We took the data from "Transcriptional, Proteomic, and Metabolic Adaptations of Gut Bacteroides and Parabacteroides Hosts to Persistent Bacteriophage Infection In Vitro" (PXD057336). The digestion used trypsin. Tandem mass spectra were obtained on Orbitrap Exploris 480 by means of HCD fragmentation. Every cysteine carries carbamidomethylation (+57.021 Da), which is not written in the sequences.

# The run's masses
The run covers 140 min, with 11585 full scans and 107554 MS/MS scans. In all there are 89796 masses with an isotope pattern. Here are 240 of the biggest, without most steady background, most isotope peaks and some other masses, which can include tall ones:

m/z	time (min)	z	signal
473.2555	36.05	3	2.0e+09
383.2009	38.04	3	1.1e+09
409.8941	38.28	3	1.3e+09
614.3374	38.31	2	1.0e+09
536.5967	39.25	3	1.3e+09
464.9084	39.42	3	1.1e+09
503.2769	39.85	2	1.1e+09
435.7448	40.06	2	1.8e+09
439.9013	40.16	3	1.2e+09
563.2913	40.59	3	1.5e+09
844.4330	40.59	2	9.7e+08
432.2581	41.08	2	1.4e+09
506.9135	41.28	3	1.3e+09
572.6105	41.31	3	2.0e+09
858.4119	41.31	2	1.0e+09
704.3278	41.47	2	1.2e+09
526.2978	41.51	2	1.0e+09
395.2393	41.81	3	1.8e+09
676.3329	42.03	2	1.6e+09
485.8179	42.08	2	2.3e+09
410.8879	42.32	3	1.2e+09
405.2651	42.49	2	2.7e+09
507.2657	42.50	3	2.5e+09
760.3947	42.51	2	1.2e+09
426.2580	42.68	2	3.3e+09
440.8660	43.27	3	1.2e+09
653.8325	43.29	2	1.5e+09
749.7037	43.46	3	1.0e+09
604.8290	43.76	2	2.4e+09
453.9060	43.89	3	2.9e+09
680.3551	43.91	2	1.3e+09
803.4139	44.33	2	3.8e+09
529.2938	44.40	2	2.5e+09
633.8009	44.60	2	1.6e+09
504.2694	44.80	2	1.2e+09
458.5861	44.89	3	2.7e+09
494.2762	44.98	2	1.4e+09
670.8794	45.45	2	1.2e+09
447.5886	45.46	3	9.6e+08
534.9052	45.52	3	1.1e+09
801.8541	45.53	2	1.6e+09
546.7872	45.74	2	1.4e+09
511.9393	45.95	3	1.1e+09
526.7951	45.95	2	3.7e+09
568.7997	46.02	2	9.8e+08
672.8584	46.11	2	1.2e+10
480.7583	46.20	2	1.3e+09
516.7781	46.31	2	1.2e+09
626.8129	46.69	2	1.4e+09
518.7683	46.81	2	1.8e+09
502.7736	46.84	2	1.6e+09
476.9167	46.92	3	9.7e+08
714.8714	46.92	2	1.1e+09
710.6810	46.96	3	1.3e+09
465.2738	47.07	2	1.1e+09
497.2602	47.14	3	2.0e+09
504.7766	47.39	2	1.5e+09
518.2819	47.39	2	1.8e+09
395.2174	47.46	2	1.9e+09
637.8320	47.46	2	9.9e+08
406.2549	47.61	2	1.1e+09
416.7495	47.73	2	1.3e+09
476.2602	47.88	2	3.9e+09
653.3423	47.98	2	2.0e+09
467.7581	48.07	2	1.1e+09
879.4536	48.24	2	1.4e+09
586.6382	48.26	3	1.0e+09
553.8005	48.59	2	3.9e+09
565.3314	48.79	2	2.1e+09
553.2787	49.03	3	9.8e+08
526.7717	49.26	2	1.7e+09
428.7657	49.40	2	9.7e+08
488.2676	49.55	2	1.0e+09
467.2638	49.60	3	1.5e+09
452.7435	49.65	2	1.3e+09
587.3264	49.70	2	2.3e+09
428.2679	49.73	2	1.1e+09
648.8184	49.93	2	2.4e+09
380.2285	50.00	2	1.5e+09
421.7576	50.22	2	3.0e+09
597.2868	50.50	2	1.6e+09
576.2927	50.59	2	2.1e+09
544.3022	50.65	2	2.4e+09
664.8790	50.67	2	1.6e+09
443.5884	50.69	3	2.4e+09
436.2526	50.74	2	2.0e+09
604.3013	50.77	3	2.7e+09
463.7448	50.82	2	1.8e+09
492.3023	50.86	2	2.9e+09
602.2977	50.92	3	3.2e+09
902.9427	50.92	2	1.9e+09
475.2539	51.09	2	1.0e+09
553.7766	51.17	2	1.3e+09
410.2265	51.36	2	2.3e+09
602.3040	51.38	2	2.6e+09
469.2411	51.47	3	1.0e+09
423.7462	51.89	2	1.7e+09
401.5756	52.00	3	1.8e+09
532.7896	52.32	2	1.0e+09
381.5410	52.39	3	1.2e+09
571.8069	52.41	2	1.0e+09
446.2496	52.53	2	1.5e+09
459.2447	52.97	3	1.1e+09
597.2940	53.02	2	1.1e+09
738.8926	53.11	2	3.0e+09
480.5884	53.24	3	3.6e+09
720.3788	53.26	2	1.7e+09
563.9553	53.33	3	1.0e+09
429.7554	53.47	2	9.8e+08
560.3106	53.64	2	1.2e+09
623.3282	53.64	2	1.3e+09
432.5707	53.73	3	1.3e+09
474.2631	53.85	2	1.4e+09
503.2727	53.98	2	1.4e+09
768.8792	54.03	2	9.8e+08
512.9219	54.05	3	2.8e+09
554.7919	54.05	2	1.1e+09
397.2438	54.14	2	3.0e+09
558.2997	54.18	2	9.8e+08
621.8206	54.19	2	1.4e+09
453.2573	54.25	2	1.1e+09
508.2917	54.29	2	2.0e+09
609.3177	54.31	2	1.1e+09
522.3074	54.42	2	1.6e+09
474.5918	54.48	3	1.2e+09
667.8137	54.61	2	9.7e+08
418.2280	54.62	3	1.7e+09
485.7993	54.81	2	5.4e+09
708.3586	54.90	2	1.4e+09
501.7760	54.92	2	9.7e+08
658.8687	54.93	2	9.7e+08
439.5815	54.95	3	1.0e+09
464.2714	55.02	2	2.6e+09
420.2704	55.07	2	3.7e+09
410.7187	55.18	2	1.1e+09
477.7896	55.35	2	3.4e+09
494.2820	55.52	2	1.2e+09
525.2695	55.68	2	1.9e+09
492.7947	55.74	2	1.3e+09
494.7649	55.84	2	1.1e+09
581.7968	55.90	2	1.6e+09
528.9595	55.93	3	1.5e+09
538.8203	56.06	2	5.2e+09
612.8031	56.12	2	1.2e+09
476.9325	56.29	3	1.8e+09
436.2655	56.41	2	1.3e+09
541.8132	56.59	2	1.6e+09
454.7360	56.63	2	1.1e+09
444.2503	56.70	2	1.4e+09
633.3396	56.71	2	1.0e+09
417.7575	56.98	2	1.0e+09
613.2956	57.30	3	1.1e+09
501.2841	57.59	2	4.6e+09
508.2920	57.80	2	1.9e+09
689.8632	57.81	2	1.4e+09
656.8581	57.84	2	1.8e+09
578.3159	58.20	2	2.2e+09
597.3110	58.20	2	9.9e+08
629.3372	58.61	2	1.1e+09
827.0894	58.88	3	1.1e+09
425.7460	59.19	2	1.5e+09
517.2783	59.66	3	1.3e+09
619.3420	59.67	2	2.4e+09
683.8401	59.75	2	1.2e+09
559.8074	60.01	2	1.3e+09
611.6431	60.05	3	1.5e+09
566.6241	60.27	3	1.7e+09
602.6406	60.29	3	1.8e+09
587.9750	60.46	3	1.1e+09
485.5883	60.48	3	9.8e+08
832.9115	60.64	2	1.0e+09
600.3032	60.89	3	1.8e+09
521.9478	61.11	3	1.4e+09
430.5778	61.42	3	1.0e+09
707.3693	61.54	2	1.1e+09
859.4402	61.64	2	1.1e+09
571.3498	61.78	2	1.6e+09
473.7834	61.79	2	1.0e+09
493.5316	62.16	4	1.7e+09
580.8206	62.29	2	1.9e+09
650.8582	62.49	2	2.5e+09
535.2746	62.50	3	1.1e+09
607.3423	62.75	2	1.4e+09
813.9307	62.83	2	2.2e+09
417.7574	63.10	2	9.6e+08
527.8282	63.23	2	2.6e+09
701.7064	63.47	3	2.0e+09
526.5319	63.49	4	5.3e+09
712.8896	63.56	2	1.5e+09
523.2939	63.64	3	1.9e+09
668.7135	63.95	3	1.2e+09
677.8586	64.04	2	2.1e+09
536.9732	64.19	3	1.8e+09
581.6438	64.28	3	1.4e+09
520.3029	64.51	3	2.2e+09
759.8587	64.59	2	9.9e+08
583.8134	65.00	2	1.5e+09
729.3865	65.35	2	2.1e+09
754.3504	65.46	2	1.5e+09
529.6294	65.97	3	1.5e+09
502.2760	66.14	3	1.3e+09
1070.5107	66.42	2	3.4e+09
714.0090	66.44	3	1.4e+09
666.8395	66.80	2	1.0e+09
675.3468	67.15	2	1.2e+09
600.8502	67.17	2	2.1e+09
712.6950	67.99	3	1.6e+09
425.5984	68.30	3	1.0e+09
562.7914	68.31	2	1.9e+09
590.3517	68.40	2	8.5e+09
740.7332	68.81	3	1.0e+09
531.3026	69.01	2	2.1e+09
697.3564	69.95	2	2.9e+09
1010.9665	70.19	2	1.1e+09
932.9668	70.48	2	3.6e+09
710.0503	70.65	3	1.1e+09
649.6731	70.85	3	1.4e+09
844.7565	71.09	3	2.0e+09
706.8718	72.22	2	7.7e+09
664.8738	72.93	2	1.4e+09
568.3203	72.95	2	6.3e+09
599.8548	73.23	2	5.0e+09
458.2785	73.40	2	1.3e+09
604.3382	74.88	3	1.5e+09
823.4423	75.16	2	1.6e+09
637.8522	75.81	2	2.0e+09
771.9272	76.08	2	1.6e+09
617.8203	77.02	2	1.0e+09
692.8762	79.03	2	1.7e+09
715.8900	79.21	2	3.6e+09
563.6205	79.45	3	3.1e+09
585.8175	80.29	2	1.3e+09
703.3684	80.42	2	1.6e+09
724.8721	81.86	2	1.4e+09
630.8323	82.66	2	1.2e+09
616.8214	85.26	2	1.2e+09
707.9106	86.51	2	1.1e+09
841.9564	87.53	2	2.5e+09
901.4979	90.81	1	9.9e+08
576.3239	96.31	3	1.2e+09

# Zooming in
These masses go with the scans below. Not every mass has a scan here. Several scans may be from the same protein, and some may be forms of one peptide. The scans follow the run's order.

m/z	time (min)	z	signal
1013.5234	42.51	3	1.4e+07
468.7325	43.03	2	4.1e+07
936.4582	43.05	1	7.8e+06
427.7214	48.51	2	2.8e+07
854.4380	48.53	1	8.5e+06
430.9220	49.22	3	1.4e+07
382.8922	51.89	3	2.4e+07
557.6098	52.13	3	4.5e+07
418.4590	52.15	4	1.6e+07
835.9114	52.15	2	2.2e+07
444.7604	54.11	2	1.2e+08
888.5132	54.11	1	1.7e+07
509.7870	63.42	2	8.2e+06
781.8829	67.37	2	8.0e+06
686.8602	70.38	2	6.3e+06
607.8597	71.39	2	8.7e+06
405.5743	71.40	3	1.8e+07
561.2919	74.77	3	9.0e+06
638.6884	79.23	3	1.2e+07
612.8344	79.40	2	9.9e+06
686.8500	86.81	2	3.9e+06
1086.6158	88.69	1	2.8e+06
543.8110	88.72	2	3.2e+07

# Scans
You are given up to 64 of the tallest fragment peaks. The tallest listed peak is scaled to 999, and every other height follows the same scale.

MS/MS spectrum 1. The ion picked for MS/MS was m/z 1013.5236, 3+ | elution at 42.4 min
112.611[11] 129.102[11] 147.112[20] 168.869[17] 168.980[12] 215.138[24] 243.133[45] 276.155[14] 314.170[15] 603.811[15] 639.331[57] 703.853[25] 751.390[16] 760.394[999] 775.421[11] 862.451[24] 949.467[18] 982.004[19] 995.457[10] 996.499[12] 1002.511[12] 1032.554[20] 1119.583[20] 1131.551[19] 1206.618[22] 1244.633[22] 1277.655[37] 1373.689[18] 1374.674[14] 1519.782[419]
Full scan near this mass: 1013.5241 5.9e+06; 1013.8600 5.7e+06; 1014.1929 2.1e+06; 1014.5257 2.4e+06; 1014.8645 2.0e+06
Ion assignments: no ion series assigned
Sequence: none found

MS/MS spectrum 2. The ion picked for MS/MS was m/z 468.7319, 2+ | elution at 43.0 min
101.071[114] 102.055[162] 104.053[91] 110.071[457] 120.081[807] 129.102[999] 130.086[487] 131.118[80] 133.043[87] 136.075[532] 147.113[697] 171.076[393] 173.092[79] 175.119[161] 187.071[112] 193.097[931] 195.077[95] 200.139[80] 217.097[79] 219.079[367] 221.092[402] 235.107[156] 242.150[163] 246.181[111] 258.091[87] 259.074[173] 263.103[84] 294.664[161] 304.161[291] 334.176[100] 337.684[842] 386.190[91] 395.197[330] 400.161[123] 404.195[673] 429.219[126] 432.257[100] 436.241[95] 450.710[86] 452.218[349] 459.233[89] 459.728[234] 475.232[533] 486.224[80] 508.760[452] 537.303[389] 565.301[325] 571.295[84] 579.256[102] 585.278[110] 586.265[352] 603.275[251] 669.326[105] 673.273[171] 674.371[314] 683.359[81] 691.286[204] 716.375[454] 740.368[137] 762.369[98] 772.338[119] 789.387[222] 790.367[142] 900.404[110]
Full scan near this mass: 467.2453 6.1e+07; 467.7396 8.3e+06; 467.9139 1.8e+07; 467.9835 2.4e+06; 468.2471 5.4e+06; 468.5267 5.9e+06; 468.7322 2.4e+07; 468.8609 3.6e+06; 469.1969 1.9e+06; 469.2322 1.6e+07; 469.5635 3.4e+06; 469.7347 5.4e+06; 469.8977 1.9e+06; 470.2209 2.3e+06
Ion assignments: 147.113 y1+ | 246.181 y2+ | 537.303 y5+ | 674.371 y6+ | 337.684 y6++ | 789.387 y7+ | 395.197 y7++ | 263.103 b2+ | 400.161 b3+ | 691.286 b6+ | 129.102 y1-H2O+ | 130.086 y1-NH3+ | 386.190 y7-H2O++ | 673.273 b6-H2O+ | 772.338 b7-H2O+ | 235.107 a2+ | 459.728 precursor-H2O++ | 334.176 internal FSV | 110.071 immonium H | 120.081 immonium F
Sequence: FDHGFSVK
ID confidence: very high
Competing matches: nothing close

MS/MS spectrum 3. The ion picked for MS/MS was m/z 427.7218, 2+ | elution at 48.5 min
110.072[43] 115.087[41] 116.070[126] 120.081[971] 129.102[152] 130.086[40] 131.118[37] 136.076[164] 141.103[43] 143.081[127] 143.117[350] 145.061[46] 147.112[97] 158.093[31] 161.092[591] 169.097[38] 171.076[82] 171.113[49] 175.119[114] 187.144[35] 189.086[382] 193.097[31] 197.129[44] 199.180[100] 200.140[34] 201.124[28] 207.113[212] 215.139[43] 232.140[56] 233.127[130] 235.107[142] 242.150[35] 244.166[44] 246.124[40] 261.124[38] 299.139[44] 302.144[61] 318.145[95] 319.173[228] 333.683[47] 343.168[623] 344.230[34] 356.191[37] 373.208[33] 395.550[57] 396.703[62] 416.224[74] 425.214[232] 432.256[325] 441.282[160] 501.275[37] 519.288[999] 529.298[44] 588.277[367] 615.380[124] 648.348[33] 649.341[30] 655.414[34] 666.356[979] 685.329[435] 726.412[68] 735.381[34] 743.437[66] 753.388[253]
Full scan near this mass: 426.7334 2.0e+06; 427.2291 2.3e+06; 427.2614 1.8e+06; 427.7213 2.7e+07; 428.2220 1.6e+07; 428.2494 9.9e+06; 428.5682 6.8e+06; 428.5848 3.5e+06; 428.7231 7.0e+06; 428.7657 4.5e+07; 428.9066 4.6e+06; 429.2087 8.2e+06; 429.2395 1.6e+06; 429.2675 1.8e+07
Ion assignments: 175.119 y1+ | 232.140 y2+ | 319.173 y3+ | 432.256 y4+ | 519.288 y5+ | 666.356 y6+ | 333.683 y6++ | 753.388 y7+ | 189.086 b2+ | 158.093 y1-NH3+ | 302.144 y3-NH3+ | 501.275 y5-H2O+ | 648.348 y6-H2O+ | 735.381 y7-H2O+ | 171.076 b2-H2O+ | 318.145 b3-H2O+ | 161.092 a2+ | 145.061 internal SG | 201.124 internal SL | 207.113 internal SF-CO | 235.107 internal SF | 120.081 immonium F
Sequence: TSFSLSGR
ID confidence: very high
Competing matches: nothing close

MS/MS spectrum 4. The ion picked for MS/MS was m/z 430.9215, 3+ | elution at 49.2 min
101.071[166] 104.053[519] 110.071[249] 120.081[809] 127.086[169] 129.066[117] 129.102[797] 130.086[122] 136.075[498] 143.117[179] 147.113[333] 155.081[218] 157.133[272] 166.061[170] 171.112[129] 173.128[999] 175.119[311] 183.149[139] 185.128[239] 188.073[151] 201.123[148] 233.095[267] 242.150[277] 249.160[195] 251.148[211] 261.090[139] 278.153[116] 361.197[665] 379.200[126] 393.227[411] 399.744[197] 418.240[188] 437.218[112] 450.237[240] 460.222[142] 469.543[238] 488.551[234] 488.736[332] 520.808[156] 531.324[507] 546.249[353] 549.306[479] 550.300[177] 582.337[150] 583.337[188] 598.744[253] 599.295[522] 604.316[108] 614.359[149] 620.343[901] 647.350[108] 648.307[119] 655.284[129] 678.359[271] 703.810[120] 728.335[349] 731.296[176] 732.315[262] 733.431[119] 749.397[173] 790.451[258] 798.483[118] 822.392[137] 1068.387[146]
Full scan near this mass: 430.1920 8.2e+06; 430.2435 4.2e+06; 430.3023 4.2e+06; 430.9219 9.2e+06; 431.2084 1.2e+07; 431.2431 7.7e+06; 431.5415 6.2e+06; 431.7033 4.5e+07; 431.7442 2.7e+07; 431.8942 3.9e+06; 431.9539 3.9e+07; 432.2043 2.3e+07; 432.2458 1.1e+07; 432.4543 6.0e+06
Ion assignments: 175.119 y1+ | 418.240 y3+ | 531.324 y4+ | 798.483 y7+ | 399.744 y7++ | 520.808 y9++ | 393.227 y10+++ | 251.148 b2+ | 550.300 b5+ | 647.350 b6+ | 110.071 immonium H
Sequence: IHLEGPIIKDR
ID confidence: high
Competing matches: nothing close

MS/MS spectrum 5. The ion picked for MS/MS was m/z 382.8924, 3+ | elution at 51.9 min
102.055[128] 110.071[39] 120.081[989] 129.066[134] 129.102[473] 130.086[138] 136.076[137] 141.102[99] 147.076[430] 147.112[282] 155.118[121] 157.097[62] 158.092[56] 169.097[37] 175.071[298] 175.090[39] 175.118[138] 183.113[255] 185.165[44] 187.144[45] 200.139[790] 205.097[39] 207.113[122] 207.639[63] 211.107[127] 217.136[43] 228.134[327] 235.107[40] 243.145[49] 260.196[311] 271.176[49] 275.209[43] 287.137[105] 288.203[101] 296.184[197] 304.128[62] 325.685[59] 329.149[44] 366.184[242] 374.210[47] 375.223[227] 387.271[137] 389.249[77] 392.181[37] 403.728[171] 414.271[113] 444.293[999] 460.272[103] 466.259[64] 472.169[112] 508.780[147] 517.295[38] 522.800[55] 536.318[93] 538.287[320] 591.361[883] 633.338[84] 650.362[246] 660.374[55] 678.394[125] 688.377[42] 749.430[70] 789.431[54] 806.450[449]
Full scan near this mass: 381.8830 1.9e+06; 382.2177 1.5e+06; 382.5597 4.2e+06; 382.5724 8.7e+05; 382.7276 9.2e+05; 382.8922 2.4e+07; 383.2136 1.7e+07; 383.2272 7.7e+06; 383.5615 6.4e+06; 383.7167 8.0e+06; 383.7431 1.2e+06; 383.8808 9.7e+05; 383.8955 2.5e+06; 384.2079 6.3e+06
Ion assignments: 147.112 y1+ | 275.209 y2+ | 389.249 y3+ | 536.318 y4+ | 650.362 y5+ | 325.685 y5++ | 749.430 y6+ | 375.223 y6++ | 806.450 y7+ | 403.728 y7++ | 460.272 y8++ | 517.295 y9++ | 228.134 b2+ | 129.102 y1-H2O+ | 130.086 y1-NH3+ | 633.338 y5-NH3+ | 789.431 y7-NH3+ | 508.780 y9-NH3++ | 211.107 b2-NH3+ | 200.139 a2+ | 120.081 immonium F
Sequence: LNIGVNFNKK
ID confidence: very high
Competing matches: nothing close

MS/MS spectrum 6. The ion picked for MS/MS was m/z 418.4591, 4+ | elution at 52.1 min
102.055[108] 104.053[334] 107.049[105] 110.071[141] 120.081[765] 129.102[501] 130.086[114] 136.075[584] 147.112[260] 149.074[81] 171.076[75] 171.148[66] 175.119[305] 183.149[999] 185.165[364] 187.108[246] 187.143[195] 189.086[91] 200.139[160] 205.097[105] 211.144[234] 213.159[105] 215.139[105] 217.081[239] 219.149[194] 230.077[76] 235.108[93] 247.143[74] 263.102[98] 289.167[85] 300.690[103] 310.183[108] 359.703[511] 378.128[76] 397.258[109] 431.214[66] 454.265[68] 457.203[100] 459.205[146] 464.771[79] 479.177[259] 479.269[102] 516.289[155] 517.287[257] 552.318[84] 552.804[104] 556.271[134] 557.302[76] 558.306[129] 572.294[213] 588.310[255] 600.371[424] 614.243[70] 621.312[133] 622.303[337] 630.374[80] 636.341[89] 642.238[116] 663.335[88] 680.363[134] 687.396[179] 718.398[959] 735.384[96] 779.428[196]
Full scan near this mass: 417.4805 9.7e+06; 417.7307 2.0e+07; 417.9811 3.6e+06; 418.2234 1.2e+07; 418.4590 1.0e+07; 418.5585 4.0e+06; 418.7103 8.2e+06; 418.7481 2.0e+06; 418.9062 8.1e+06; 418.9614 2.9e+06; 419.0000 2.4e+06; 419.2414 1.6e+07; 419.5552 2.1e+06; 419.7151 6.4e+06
Ion assignments: 147.112 y1+ | 397.258 y3+ | 718.398 y6+ | 359.703 y6++ | 464.771 y8++ | 310.183 y8+++ | 217.081 b2+ | 479.177 b4+ | 642.238 b5+ | 129.102 y1-H2O+ | 130.086 y1-NH3+ | 517.287 y4-NH3+ | 588.310 y10-NH3++ | 189.086 a2+ | 614.243 a5+ | 378.128 internal DFD | 572.294 internal PSHHI | 110.071 immonium H | 120.081 immonium F | 136.075 immonium Y
Sequence: TDFDYTPIPSHHIK
ID confidence: very high
Competing matches: nothing close

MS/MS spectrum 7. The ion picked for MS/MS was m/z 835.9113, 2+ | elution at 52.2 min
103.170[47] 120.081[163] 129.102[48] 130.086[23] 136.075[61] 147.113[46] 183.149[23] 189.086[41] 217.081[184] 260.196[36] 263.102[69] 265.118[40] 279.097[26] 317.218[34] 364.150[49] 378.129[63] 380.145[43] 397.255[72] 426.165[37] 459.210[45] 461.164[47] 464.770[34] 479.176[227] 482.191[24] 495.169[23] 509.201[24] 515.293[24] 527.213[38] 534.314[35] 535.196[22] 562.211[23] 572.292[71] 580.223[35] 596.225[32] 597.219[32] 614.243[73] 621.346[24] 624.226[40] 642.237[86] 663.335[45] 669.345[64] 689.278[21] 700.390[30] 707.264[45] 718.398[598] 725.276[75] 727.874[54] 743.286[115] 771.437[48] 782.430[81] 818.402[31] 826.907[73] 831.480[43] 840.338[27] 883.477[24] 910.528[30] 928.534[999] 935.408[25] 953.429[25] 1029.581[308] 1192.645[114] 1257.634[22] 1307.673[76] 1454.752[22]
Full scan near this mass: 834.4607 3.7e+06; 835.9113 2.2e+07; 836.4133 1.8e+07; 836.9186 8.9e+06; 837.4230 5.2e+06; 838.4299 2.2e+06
The same neutral mass as scan 6, in a different charge state and at about the same time. Recurring here: that scan's b2+, b4+, b5+, y1+, y3+, y6+ and y8++.
Ion assignments: 147.113 y1+ | 260.196 y2+ | 397.255 y3+ | 534.314 y4+ | 621.346 y5+ | 718.398 y6+ | 831.480 y7+ | 928.534 y8+ | 464.770 y8++ | 1029.581 y9+ | 515.293 y9++ | 1192.645 y10+ | 1307.673 y11+ | 1454.752 y12+ | 727.874 y12++ | 217.081 b2+ | 364.150 b3+ | 479.176 b4+ | 642.237 b5+ | 743.286 b6+ | 840.338 b7+ | 953.429 b8+ | 129.102 y1-H2O+ | 130.086 y1-NH3+ | 700.390 y6-H2O+ | 910.528 y8-H2O+ | 461.164 b4-H2O+ | 624.226 b5-H2O+ | 725.276 b6-H2O+ | 935.408 b8-H2O+ | 189.086 a2+ | 614.243 a5+ | 826.907 precursor-H2O++ | 263.102 internal DF | 265.118 internal YT | 279.097 internal DY | 378.129 internal DFD | 380.145 internal DYT | 426.165 internal FDY | 459.210 internal PSHH | 527.213 internal FDYT | 572.292 internal PSHHI | 669.345 internal PIPSHH | 120.081 immonium F | 136.075 immonium Y
Sequence: TDFDYTPIPSHHIK
ID confidence: very high
Competing matches: nothing close

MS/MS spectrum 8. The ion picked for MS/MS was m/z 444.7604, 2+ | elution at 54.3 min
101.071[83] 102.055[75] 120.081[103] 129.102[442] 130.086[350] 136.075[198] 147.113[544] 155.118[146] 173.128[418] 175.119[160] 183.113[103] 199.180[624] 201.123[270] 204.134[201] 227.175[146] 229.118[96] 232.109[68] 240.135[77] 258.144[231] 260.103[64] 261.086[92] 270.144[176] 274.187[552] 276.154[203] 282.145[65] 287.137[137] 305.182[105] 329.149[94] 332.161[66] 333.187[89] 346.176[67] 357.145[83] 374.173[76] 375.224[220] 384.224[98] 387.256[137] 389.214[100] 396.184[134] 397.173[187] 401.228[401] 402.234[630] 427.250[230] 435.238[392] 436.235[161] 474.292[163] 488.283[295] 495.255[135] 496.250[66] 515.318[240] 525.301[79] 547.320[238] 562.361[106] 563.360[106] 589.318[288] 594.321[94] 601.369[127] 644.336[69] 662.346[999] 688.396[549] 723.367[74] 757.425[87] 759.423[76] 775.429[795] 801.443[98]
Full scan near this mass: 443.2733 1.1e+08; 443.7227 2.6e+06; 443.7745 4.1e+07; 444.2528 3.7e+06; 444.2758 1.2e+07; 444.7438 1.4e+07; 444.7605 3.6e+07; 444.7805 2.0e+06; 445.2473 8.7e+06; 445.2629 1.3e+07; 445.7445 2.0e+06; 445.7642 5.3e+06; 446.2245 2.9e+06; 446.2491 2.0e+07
Ion assignments: 175.119 y1+ | 274.187 y2+ | 389.214 y3+ | 488.283 y4+ | 601.369 y5+ | 688.396 y6+ | 775.429 y7+ | 201.123 b2+ | 757.425 y7-H2O+ | 183.113 b2-H2O+ | 270.144 b3-H2O+ | 173.128 a2+
Sequence: LSSIVDVR
ID confidence: very high
Competing matches: nothing close

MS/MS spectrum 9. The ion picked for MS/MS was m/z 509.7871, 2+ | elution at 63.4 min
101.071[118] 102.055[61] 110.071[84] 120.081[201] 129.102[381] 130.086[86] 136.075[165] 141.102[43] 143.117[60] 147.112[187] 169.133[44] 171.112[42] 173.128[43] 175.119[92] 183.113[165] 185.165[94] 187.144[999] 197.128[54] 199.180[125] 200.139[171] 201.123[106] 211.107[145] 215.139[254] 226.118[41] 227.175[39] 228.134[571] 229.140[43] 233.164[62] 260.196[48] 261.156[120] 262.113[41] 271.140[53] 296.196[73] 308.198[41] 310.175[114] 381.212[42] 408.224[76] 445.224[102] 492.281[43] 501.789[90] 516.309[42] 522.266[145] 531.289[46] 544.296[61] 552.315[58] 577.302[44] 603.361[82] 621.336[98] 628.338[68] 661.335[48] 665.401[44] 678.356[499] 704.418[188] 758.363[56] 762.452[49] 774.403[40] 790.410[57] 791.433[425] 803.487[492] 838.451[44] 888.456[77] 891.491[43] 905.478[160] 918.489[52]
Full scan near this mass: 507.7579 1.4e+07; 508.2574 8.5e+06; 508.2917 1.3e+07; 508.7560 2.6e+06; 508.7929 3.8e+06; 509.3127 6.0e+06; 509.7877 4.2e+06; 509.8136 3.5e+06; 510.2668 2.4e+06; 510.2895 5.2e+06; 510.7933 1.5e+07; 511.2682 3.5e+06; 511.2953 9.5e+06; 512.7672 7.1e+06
Against scan 5, the neutral mass is about 128.10 Da lighter. Shared peaks include scan 5's b2+ and y1+. Moved by the same mass: that scan's y3+ to 261.156 (y2+ here), y4+ to 408.224 (y3+ here), y5+ to 522.266 (y4+ here), y6+ to 621.336 (y5+ here), y7+ to 678.356 (y6+ here).
Ion assignments: 147.112 y1+ | 261.156 y2+ | 408.224 y3+ | 522.266 y4+ | 621.336 y5+ | 678.356 y6+ | 791.433 y7+ | 905.478 y8+ | 228.134 b2+ | 129.102 y1-H2O+ | 130.086 y1-NH3+ | 661.335 y6-NH3+ | 888.456 y8-NH3+ | 211.107 b2-NH3+ | 381.212 b4-NH3+ | 200.139 a2+ | 271.140 internal GVN | 120.081 immonium F | 229.140 b2+ isotope
Sequence: LNIGVNFNK
ID confidence: very high
Competing matches: nothing close

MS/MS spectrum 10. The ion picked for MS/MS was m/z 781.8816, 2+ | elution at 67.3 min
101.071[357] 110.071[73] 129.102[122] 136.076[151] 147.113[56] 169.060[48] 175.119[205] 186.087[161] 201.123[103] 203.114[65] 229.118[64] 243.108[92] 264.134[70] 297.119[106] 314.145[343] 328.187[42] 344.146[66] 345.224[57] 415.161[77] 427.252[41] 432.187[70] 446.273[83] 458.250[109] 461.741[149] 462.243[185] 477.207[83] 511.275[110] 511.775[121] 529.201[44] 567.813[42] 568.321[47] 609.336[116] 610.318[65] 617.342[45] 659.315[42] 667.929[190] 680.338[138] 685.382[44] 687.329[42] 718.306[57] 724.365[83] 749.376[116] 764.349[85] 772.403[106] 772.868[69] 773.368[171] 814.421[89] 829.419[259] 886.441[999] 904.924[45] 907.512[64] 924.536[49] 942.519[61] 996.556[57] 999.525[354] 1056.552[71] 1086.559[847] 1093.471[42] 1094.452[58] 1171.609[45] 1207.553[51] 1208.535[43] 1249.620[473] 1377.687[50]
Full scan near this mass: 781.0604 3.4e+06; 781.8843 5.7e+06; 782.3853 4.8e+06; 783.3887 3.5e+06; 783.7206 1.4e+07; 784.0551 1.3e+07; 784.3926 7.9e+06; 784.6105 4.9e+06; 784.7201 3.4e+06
Ion assignments: 175.119 y1+ | 345.224 y3+ | 446.273 y4+ | 609.336 y5+ | 772.403 y6+ | 829.419 y7+ | 886.441 y8+ | 999.525 y9+ | 1086.559 y10+ | 1249.620 y11+ | 1377.687 y12+ | 186.087 b2+ | 314.145 b3+ | 477.207 b4+ | 680.338 y12-H2O++ | 169.060 b2-NH3+ | 297.119 b3-NH3+ | 659.315 b6-H2O+ | 773.368 precursor-NH3++ | 201.123 internal SL | 243.108 internal NQ | 101.071 immonium Q | 136.076 immonium Y
Sequence: ANQYSLGGYYTGIR
ID confidence: very high
Competing matches: nothing close
Another precursor seems to contribute: DLDYNKENLPWR/2 at m/z 781.88, with 229.118 b2+ | 344.146 b3+ | 458.250 y3+ | 685.382 y5+ | 814.421 y6+ | 942.519 y7+ | 1056.552 y8+

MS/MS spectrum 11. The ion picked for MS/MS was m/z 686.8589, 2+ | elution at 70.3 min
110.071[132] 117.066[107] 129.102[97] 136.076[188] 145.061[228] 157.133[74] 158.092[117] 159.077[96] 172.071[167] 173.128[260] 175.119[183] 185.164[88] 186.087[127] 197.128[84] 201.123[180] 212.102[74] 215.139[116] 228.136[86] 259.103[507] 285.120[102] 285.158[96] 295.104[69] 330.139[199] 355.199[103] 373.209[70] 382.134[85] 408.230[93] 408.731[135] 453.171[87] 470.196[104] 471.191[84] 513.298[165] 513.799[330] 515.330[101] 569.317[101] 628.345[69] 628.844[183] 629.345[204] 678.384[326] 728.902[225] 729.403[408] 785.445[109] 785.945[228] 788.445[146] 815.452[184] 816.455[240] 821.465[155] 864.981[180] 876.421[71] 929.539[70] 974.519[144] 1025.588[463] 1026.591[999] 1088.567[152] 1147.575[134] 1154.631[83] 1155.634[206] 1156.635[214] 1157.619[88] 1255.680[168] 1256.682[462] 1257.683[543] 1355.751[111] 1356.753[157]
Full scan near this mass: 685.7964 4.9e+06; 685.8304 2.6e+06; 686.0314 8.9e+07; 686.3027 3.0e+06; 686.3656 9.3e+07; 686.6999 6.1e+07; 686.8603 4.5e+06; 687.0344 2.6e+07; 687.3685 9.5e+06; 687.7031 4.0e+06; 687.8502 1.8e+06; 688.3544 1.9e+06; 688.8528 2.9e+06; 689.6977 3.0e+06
Ion assignments: no ion series assigned
Sequence: unknown

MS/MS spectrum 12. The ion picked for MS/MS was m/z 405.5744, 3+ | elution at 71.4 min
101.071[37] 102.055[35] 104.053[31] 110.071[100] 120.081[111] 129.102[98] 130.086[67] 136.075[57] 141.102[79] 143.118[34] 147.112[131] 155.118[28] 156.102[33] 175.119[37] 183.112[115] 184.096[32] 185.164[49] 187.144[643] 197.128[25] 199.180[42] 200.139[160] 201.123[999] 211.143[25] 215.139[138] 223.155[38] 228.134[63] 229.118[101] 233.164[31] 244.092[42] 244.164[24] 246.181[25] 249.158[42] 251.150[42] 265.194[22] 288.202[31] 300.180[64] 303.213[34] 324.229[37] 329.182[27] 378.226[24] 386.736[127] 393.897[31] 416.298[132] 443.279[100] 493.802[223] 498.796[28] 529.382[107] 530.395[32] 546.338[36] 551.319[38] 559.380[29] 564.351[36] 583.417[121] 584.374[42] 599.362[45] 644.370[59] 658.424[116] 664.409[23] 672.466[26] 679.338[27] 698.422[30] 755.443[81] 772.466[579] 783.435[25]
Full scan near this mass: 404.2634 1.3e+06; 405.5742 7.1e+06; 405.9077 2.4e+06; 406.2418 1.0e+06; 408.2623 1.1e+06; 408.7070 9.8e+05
Ion assignments: 147.112 y1+ | 303.213 y2+ | 416.298 y3+ | 529.382 y4+ | 265.194 y4++ | 658.424 y5+ | 772.466 y6+ | 386.736 y6++ | 443.279 y7++ | 493.802 y8++ | 229.118 b2+ | 129.102 y1-H2O+ | 130.086 y1-NH3+ | 200.139 y3-NH3++ | 755.443 y6-NH3+ | 378.226 y6-NH3++ | 201.123 a2+ | 187.144 internal LT-CO | 197.128 internal LT-H2O | 215.139 internal LT | 228.134 internal IN | 244.092 internal NE | 329.182 internal TIN | 102.055 immonium E
Sequence: DLTINEILRK
ID confidence: very high
Competing matches: nothing close

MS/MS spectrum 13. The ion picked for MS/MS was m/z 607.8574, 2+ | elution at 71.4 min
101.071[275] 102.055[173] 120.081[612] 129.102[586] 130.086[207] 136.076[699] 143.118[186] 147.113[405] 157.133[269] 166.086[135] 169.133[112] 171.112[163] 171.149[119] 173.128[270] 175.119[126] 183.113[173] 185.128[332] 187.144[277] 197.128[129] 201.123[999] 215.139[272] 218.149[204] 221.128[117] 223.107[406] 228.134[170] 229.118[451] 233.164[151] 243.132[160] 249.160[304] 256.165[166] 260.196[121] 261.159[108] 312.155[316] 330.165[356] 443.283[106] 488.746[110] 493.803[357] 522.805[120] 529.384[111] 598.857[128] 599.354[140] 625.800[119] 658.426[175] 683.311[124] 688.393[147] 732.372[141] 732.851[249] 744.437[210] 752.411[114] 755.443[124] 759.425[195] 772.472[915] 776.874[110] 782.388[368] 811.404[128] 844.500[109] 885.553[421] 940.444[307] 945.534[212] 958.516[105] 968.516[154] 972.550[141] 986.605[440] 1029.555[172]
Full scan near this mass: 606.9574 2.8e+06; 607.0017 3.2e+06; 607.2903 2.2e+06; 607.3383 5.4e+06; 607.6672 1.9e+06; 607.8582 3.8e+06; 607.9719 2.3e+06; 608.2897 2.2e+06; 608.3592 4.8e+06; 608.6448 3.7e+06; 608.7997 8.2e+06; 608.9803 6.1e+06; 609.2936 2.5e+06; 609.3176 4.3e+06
The same neutral mass as scan 12, at another charge and at about the same time. Recurring here: scan 12's b2+, y1+, y4+, y5+, y6+, y7++ and y8++.
Ion assignments: 147.113 y1+ | 529.384 y4+ | 658.426 y5+ | 772.472 y6+ | 885.553 y7+ | 443.283 y7++ | 986.605 y8+ | 493.803 y8++ | 229.118 b2+ | 330.165 b3+ | 129.102 y1-H2O+ | 130.086 y1-NH3+ | 755.443 y6-NH3+ | 312.155 b3-H2O+ | 782.388 b7-NH3+ | 201.123 a2+ | 598.857 precursor-H2O++ | 599.354 precursor-NH3++ | 102.055 immonium E
Sequence: DLTINEILRK
ID confidence: very high
Competing matches: nothing close

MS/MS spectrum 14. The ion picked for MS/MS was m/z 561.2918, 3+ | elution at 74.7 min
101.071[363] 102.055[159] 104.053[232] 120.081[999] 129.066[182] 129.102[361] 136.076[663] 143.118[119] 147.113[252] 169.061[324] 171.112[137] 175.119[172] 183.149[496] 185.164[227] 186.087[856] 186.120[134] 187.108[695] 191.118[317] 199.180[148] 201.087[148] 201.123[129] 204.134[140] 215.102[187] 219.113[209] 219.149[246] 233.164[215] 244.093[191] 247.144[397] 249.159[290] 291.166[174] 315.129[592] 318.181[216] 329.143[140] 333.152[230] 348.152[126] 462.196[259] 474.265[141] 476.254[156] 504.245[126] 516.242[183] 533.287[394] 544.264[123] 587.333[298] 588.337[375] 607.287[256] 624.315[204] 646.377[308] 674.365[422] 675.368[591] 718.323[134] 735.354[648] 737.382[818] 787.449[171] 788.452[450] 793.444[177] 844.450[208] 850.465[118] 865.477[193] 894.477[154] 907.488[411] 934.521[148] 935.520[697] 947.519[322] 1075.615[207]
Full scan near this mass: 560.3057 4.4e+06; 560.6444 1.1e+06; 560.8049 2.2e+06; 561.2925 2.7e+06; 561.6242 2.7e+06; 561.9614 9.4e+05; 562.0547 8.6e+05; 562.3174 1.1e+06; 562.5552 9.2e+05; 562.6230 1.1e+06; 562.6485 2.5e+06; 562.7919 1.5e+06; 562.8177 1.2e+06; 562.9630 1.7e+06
Ion assignments: 147.113 y1+ | 204.134 y2+ | 291.166 y3+ | 533.287 y5+ | 737.382 y7+ | 850.465 y8+ | 947.519 y9+ | 474.265 y9++ | 476.254 b4+ | 607.287 b5+ | 735.354 b6+ | 129.102 y1-H2O+ | 187.108 y2-NH3+ | 718.323 b6-NH3+ | 318.181 internal IGF | 348.152 internal AFE | 101.071 immonium Q | 102.055 immonium E | 104.053 immonium M | 120.081 immonium F
Sequence: KAFEMQPIGFEISGK
ID confidence: very high
Competing matches: nothing close
Another precursor seems to contribute: GQFLSPLAMR/2 at m/z 560.30, with 175.119 y1+ | 186.087 b2+ | 587.333 y5+ | 674.365 y6+ | 787.449 y7+ | 934.521 y8+

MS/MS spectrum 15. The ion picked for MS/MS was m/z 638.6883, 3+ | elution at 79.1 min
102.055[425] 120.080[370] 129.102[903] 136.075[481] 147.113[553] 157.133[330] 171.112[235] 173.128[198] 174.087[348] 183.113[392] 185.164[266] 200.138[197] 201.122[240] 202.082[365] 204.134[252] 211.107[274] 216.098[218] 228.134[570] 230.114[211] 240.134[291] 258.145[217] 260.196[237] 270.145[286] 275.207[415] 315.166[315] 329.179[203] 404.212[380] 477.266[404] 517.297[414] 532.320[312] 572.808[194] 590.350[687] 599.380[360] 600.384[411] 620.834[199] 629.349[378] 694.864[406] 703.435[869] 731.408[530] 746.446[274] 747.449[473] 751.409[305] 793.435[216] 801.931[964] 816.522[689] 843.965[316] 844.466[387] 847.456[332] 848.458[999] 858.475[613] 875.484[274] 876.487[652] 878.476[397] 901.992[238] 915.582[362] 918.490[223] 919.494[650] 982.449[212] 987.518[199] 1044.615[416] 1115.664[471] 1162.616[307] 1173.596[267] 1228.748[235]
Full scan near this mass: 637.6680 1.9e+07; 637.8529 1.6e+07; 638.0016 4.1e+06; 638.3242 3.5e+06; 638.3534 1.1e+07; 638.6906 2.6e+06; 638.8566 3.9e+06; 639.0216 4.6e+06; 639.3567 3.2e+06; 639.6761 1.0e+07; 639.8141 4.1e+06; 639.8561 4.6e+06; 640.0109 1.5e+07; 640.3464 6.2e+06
Ion assignments: 147.113 y1+ | 275.207 y2+ | 477.266 y4+ | 590.350 y5+ | 703.435 y6+ | 816.522 y7+ | 915.582 y8+ | 1115.664 y10+ | 1228.748 y11+ | 793.435 y14++ | 843.965 y15++ | 228.134 b2+ | 329.179 b3+ | 129.102 y1-H2O+ | 211.107 b2-NH3+ | 982.449 b9-NH3+ | 200.138 a2+ | 102.055 immonium E | 844.466 y15++ isotope
Sequence: LNTNNELAEVIILSDKK
ID confidence: very high
Competing matches: nothing close
Another precursor seems to contribute: NSLTLSKEEVDALIAEGK/3 at m/z 639.68, with 202.082 b2+ | 204.134 y2+ | 315.166 b3+ | 404.212 y4+ | 517.297 y5+ | 1173.596 y11+

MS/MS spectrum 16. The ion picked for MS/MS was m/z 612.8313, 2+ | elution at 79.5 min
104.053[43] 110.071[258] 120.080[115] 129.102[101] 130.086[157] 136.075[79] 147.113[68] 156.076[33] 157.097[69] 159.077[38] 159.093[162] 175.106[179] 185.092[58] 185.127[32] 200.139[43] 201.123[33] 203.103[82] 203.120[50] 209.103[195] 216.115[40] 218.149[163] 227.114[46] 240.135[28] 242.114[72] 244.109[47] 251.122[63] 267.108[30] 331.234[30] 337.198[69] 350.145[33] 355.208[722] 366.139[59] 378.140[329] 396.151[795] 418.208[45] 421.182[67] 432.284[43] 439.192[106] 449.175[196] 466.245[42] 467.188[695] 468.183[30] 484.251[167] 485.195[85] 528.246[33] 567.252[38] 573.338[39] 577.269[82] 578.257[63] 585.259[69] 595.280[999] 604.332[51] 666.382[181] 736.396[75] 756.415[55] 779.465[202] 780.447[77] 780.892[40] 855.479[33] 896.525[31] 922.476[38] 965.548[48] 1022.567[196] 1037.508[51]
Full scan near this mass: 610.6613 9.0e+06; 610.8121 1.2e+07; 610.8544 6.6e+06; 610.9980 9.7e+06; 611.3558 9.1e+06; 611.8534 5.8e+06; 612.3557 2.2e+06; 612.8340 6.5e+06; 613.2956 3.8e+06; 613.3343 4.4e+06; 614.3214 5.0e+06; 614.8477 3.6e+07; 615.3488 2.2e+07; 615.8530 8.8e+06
Ion assignments: 147.113 y1+ | 218.149 y2+ | 331.234 y3+ | 432.284 y4+ | 666.382 y6+ | 779.465 y7+ | 965.548 y8+ | 1022.567 y9+ | 203.103 b2+ | 129.102 y1-H2O+ | 130.086 y1-NH3+ | 200.139 y2-H2O+ | 201.123 y2-NH3+ | 185.092 b2-H2O+ | 242.114 b3-H2O+ | 175.106 a2+ | 136.075 immonium Y | 159.093 immonium W
Sequence: TTGWLAYTLAK
ID confidence: very high
Competing matches: nothing close

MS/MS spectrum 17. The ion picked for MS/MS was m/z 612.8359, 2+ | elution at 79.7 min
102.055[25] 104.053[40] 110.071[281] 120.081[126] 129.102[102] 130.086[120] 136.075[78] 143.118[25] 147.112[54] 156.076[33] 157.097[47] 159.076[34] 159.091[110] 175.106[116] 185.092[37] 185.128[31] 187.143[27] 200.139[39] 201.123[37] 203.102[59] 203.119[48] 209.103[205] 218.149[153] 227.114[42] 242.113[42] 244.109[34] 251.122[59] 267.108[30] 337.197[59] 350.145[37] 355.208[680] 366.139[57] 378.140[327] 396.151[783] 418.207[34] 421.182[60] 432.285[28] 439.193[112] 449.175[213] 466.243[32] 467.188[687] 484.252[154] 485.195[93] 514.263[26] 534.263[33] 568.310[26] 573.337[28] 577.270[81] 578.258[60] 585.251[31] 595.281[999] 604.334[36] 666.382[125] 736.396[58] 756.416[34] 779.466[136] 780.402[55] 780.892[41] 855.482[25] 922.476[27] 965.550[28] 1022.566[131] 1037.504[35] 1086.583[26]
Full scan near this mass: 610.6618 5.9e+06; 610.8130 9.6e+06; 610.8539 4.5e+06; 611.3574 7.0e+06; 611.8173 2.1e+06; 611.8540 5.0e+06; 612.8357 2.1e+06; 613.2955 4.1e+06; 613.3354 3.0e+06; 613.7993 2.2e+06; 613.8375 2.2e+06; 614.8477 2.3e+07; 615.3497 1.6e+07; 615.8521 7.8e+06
Same precursor as scan 16 and at about the same time. Shared peaks include scan 16's b2+, y1+, y2+, y4+, y6+, y7+, y8+ and y9+.
Ion assignments: 147.112 y1+ | 218.149 y2+ | 432.285 y4+ | 666.382 y6+ | 779.466 y7+ | 965.550 y8+ | 1022.566 y9+ | 203.102 b2+ | 129.102 y1-H2O+ | 130.086 y1-NH3+ | 200.139 y2-H2O+ | 201.123 y2-NH3+ | 185.092 b2-H2O+ | 242.113 b3-H2O+ | 175.106 a2+ | 136.075 immonium Y | 159.091 immonium W
Sequence: TTGWLAYTLAK
ID confidence: very high
Competing matches: nothing close

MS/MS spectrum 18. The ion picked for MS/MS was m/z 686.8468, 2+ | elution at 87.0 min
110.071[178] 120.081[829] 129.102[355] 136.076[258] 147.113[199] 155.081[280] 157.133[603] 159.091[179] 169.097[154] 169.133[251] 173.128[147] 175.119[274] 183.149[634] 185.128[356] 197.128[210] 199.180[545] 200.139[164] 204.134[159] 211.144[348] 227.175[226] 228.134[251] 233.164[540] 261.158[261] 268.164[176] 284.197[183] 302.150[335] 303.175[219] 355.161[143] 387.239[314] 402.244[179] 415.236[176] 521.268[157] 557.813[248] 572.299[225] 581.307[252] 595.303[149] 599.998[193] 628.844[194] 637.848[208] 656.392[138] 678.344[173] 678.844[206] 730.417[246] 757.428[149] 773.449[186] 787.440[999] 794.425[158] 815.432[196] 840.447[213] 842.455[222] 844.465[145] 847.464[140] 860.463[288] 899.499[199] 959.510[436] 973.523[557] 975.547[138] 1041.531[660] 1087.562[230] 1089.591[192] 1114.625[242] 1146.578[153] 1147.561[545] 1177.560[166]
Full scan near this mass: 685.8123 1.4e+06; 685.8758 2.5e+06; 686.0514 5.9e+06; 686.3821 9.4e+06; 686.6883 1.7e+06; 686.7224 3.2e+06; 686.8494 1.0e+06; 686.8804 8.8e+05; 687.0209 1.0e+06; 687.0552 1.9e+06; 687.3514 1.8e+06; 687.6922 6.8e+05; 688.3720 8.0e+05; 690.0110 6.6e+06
Ion assignments: 175.119 y1+ | 303.175 y3+ | 402.244 y4+ | 730.417 y7+ | 787.440 y8+ | 973.523 y9+ | 1087.562 y10+ | 678.344 precursor-NH3++ | 159.091 immonium W | 678.844 precursor-NH3++ isotope
Sequence: N(deam)GLNWGNTIVAGR
ID confidence: high
Competing matches: nothing close

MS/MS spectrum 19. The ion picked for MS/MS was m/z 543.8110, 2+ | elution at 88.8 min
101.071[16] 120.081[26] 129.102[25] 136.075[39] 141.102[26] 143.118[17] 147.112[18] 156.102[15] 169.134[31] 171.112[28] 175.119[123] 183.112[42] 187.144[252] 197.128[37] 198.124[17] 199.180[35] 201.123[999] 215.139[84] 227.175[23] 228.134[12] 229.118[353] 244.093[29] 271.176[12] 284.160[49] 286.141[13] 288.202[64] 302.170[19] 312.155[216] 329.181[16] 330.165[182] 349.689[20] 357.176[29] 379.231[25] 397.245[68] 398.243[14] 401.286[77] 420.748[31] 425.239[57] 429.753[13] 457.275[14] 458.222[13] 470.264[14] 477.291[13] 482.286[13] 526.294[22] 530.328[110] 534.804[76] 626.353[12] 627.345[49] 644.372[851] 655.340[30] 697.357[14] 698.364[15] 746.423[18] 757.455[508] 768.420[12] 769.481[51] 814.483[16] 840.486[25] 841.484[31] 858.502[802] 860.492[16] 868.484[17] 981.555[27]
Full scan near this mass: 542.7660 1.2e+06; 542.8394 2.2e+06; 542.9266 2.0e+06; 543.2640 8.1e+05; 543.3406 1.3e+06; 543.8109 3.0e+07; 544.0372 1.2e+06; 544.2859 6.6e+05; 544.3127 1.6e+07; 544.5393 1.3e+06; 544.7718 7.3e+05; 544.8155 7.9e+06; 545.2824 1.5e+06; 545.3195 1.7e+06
Relative to scan 13, this peptide measures about 128.09 Da lighter. Recurring here: scan 13's b2+ and b3+. Shifted by that mass, divided by the ion's charge: that scan's y4+ to 401.286 (y3+ here), y5+ to 530.328 (y4+ here), y6+ to 644.372 (y5+ here), y7+ to 757.455 (y6+ here), y7++ to 379.231 (y6++ here).
Ion assignments: 175.119 y1+ | 288.202 y2+ | 401.286 y3+ | 530.328 y4+ | 644.372 y5+ | 757.455 y6+ | 379.231 y6++ | 858.502 y7+ | 429.753 y7++ | 229.118 b2+ | 330.165 b3+ | 271.176 y2-NH3+ | 627.345 y5-NH3+ | 840.486 y7-H2O+ | 841.484 y7-NH3+ | 420.748 y7-H2O++ | 477.291 y8-H2O++ | 312.155 b3-H2O+ | 425.239 b4-H2O+ | 201.123 a2+ | 302.170 a3+ | 534.804 precursor-H2O++ | 187.144 internal LT-CO | 197.128 internal LT-H2O | 199.180 internal IL-CO | 215.139 internal LT | 227.175 internal IL | 228.134 internal IN | 244.093 internal NE | 329.181 internal TIN | 357.176 internal INE | 458.222 internal TINE
Sequence: DLTINEILR
ID confidence: very high
Competing matches: nothing close

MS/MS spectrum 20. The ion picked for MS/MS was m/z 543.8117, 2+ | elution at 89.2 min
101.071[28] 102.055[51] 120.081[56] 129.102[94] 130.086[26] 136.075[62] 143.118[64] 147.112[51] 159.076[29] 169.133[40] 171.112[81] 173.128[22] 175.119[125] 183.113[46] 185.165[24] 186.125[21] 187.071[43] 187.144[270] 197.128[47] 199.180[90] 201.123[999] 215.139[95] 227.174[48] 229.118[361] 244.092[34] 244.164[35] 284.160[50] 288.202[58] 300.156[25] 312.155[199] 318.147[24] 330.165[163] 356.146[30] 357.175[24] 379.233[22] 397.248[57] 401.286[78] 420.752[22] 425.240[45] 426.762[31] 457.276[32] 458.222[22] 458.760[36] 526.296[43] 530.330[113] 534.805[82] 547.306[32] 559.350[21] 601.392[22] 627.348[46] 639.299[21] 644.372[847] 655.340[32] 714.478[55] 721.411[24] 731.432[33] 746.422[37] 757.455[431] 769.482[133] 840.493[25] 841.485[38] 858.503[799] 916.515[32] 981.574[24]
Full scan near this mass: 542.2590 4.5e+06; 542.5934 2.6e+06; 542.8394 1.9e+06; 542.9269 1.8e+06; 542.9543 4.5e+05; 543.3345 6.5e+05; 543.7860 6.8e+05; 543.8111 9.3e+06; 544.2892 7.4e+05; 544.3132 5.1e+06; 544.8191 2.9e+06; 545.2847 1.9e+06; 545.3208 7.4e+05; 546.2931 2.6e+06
The same precursor as scan 19 and at about the same time. The peaks in common include that scan's y1+, y2+, y3+, y4+, y5+, y6+, y6++ and y7+.
Ion assignments: 175.119 y1+ | 288.202 y2+ | 401.286 y3+ | 530.330 y4+ | 644.372 y5+ | 757.455 y6+ | 379.233 y6++ | 858.503 y7+ | 229.118 b2+ | 330.165 b3+ | 627.348 y5-NH3+ | 840.493 y7-H2O+ | 420.752 y7-H2O++ | 312.155 b3-H2O+ | 425.240 b4-H2O+ | 201.123 a2+ | 534.805 precursor-H2O++ | 187.144 internal LT-CO | 197.128 internal LT-H2O | 199.180 internal IL-CO | 215.139 internal LT | 227.174 internal IL | 244.092 internal NE | 357.175 internal INE | 458.222 internal TINE | 102.055 immonium E
Sequence: DLTINEILR
ID confidence: very high
Competing matches: nothing close

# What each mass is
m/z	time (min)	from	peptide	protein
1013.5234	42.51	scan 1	unassigned	-
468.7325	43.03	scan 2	FDHGFSVK	TonB-dependent receptor (A0AAQ0LLA2)
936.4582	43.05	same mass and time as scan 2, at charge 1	FDHGFSVK	TonB-dependent receptor (A0AAQ0LLA2)
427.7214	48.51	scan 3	TSFSLSGR	TonB-dependent receptor (A0AAQ0LLA2)
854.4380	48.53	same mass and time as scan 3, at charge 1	TSFSLSGR	TonB-dependent receptor (A0AAQ0LLA2)
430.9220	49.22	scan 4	IHLEGPIIKDR	TonB-dependent receptor (A0AAQ0LLA2)
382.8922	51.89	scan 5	LNIGVNFNKK	TonB-dependent receptor (A0AAQ0LLA2)
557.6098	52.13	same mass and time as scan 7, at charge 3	TDFDYTPIPSHHIK	TonB-dependent receptor (A0AAQ0LLA2)
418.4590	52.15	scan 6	TDFDYTPIPSHHIK	TonB-dependent receptor (A0AAQ0LLA2)
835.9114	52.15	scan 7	TDFDYTPIPSHHIK	TonB-dependent receptor (A0AAQ0LLA2)
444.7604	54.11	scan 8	LSSIVDVR	TonB-dependent receptor (A0AAQ0LLA2)
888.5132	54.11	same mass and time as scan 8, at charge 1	LSSIVDVR	TonB-dependent receptor (A0AAQ0LLA2)
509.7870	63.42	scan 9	LNIGVNFNK	TonB-dependent receptor (A0AAQ0LLA2)
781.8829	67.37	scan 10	ANQYSLGGYYTGIR	TonB-dependent receptor (A0AAQ0LLA2)
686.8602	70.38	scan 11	unassigned	-
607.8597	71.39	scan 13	DLTINEILRK	TonB-dependent receptor (A0AAQ0LLA2)
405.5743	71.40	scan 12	DLTINEILRK	TonB-dependent receptor (A0AAQ0LLA2)
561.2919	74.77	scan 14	KAFEMQPIGFEISGK	TonB-dependent receptor (A0AAQ0LLA2)
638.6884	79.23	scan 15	LNTNNELAEVIILSDKK	TonB-dependent receptor (A0AAQ0LLA2)
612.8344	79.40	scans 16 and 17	TTGWLAYTLAK	TonB-dependent receptor (A0AAQ0LLA2)
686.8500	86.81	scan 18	N(deam)GLNWGNTIVAGR	TonB-dependent receptor (A0AAQ0LLA2)
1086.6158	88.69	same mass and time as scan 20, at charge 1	DLTINEILR	TonB-dependent receptor (A0AAQ0LLA2)
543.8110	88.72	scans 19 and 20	DLTINEILR	TonB-dependent receptor (A0AAQ0LLA2)

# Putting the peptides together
- Scans 2, 3, 4, 5, 6, 7, 8, 9, 10, 12, 13, 14, 15, 16, 17, 18, 19 and 20: 14 peptides of TonB-dependent receptor (DWX27_15335, A0AAQ0LLA2, Bacteroides intestinalis). These scans cover residues 89-112, 204-220, 326-333, 355-373, 441-453, 512-525, 616-623, 660-673, 730-740 and 828-837 of its 909 residues.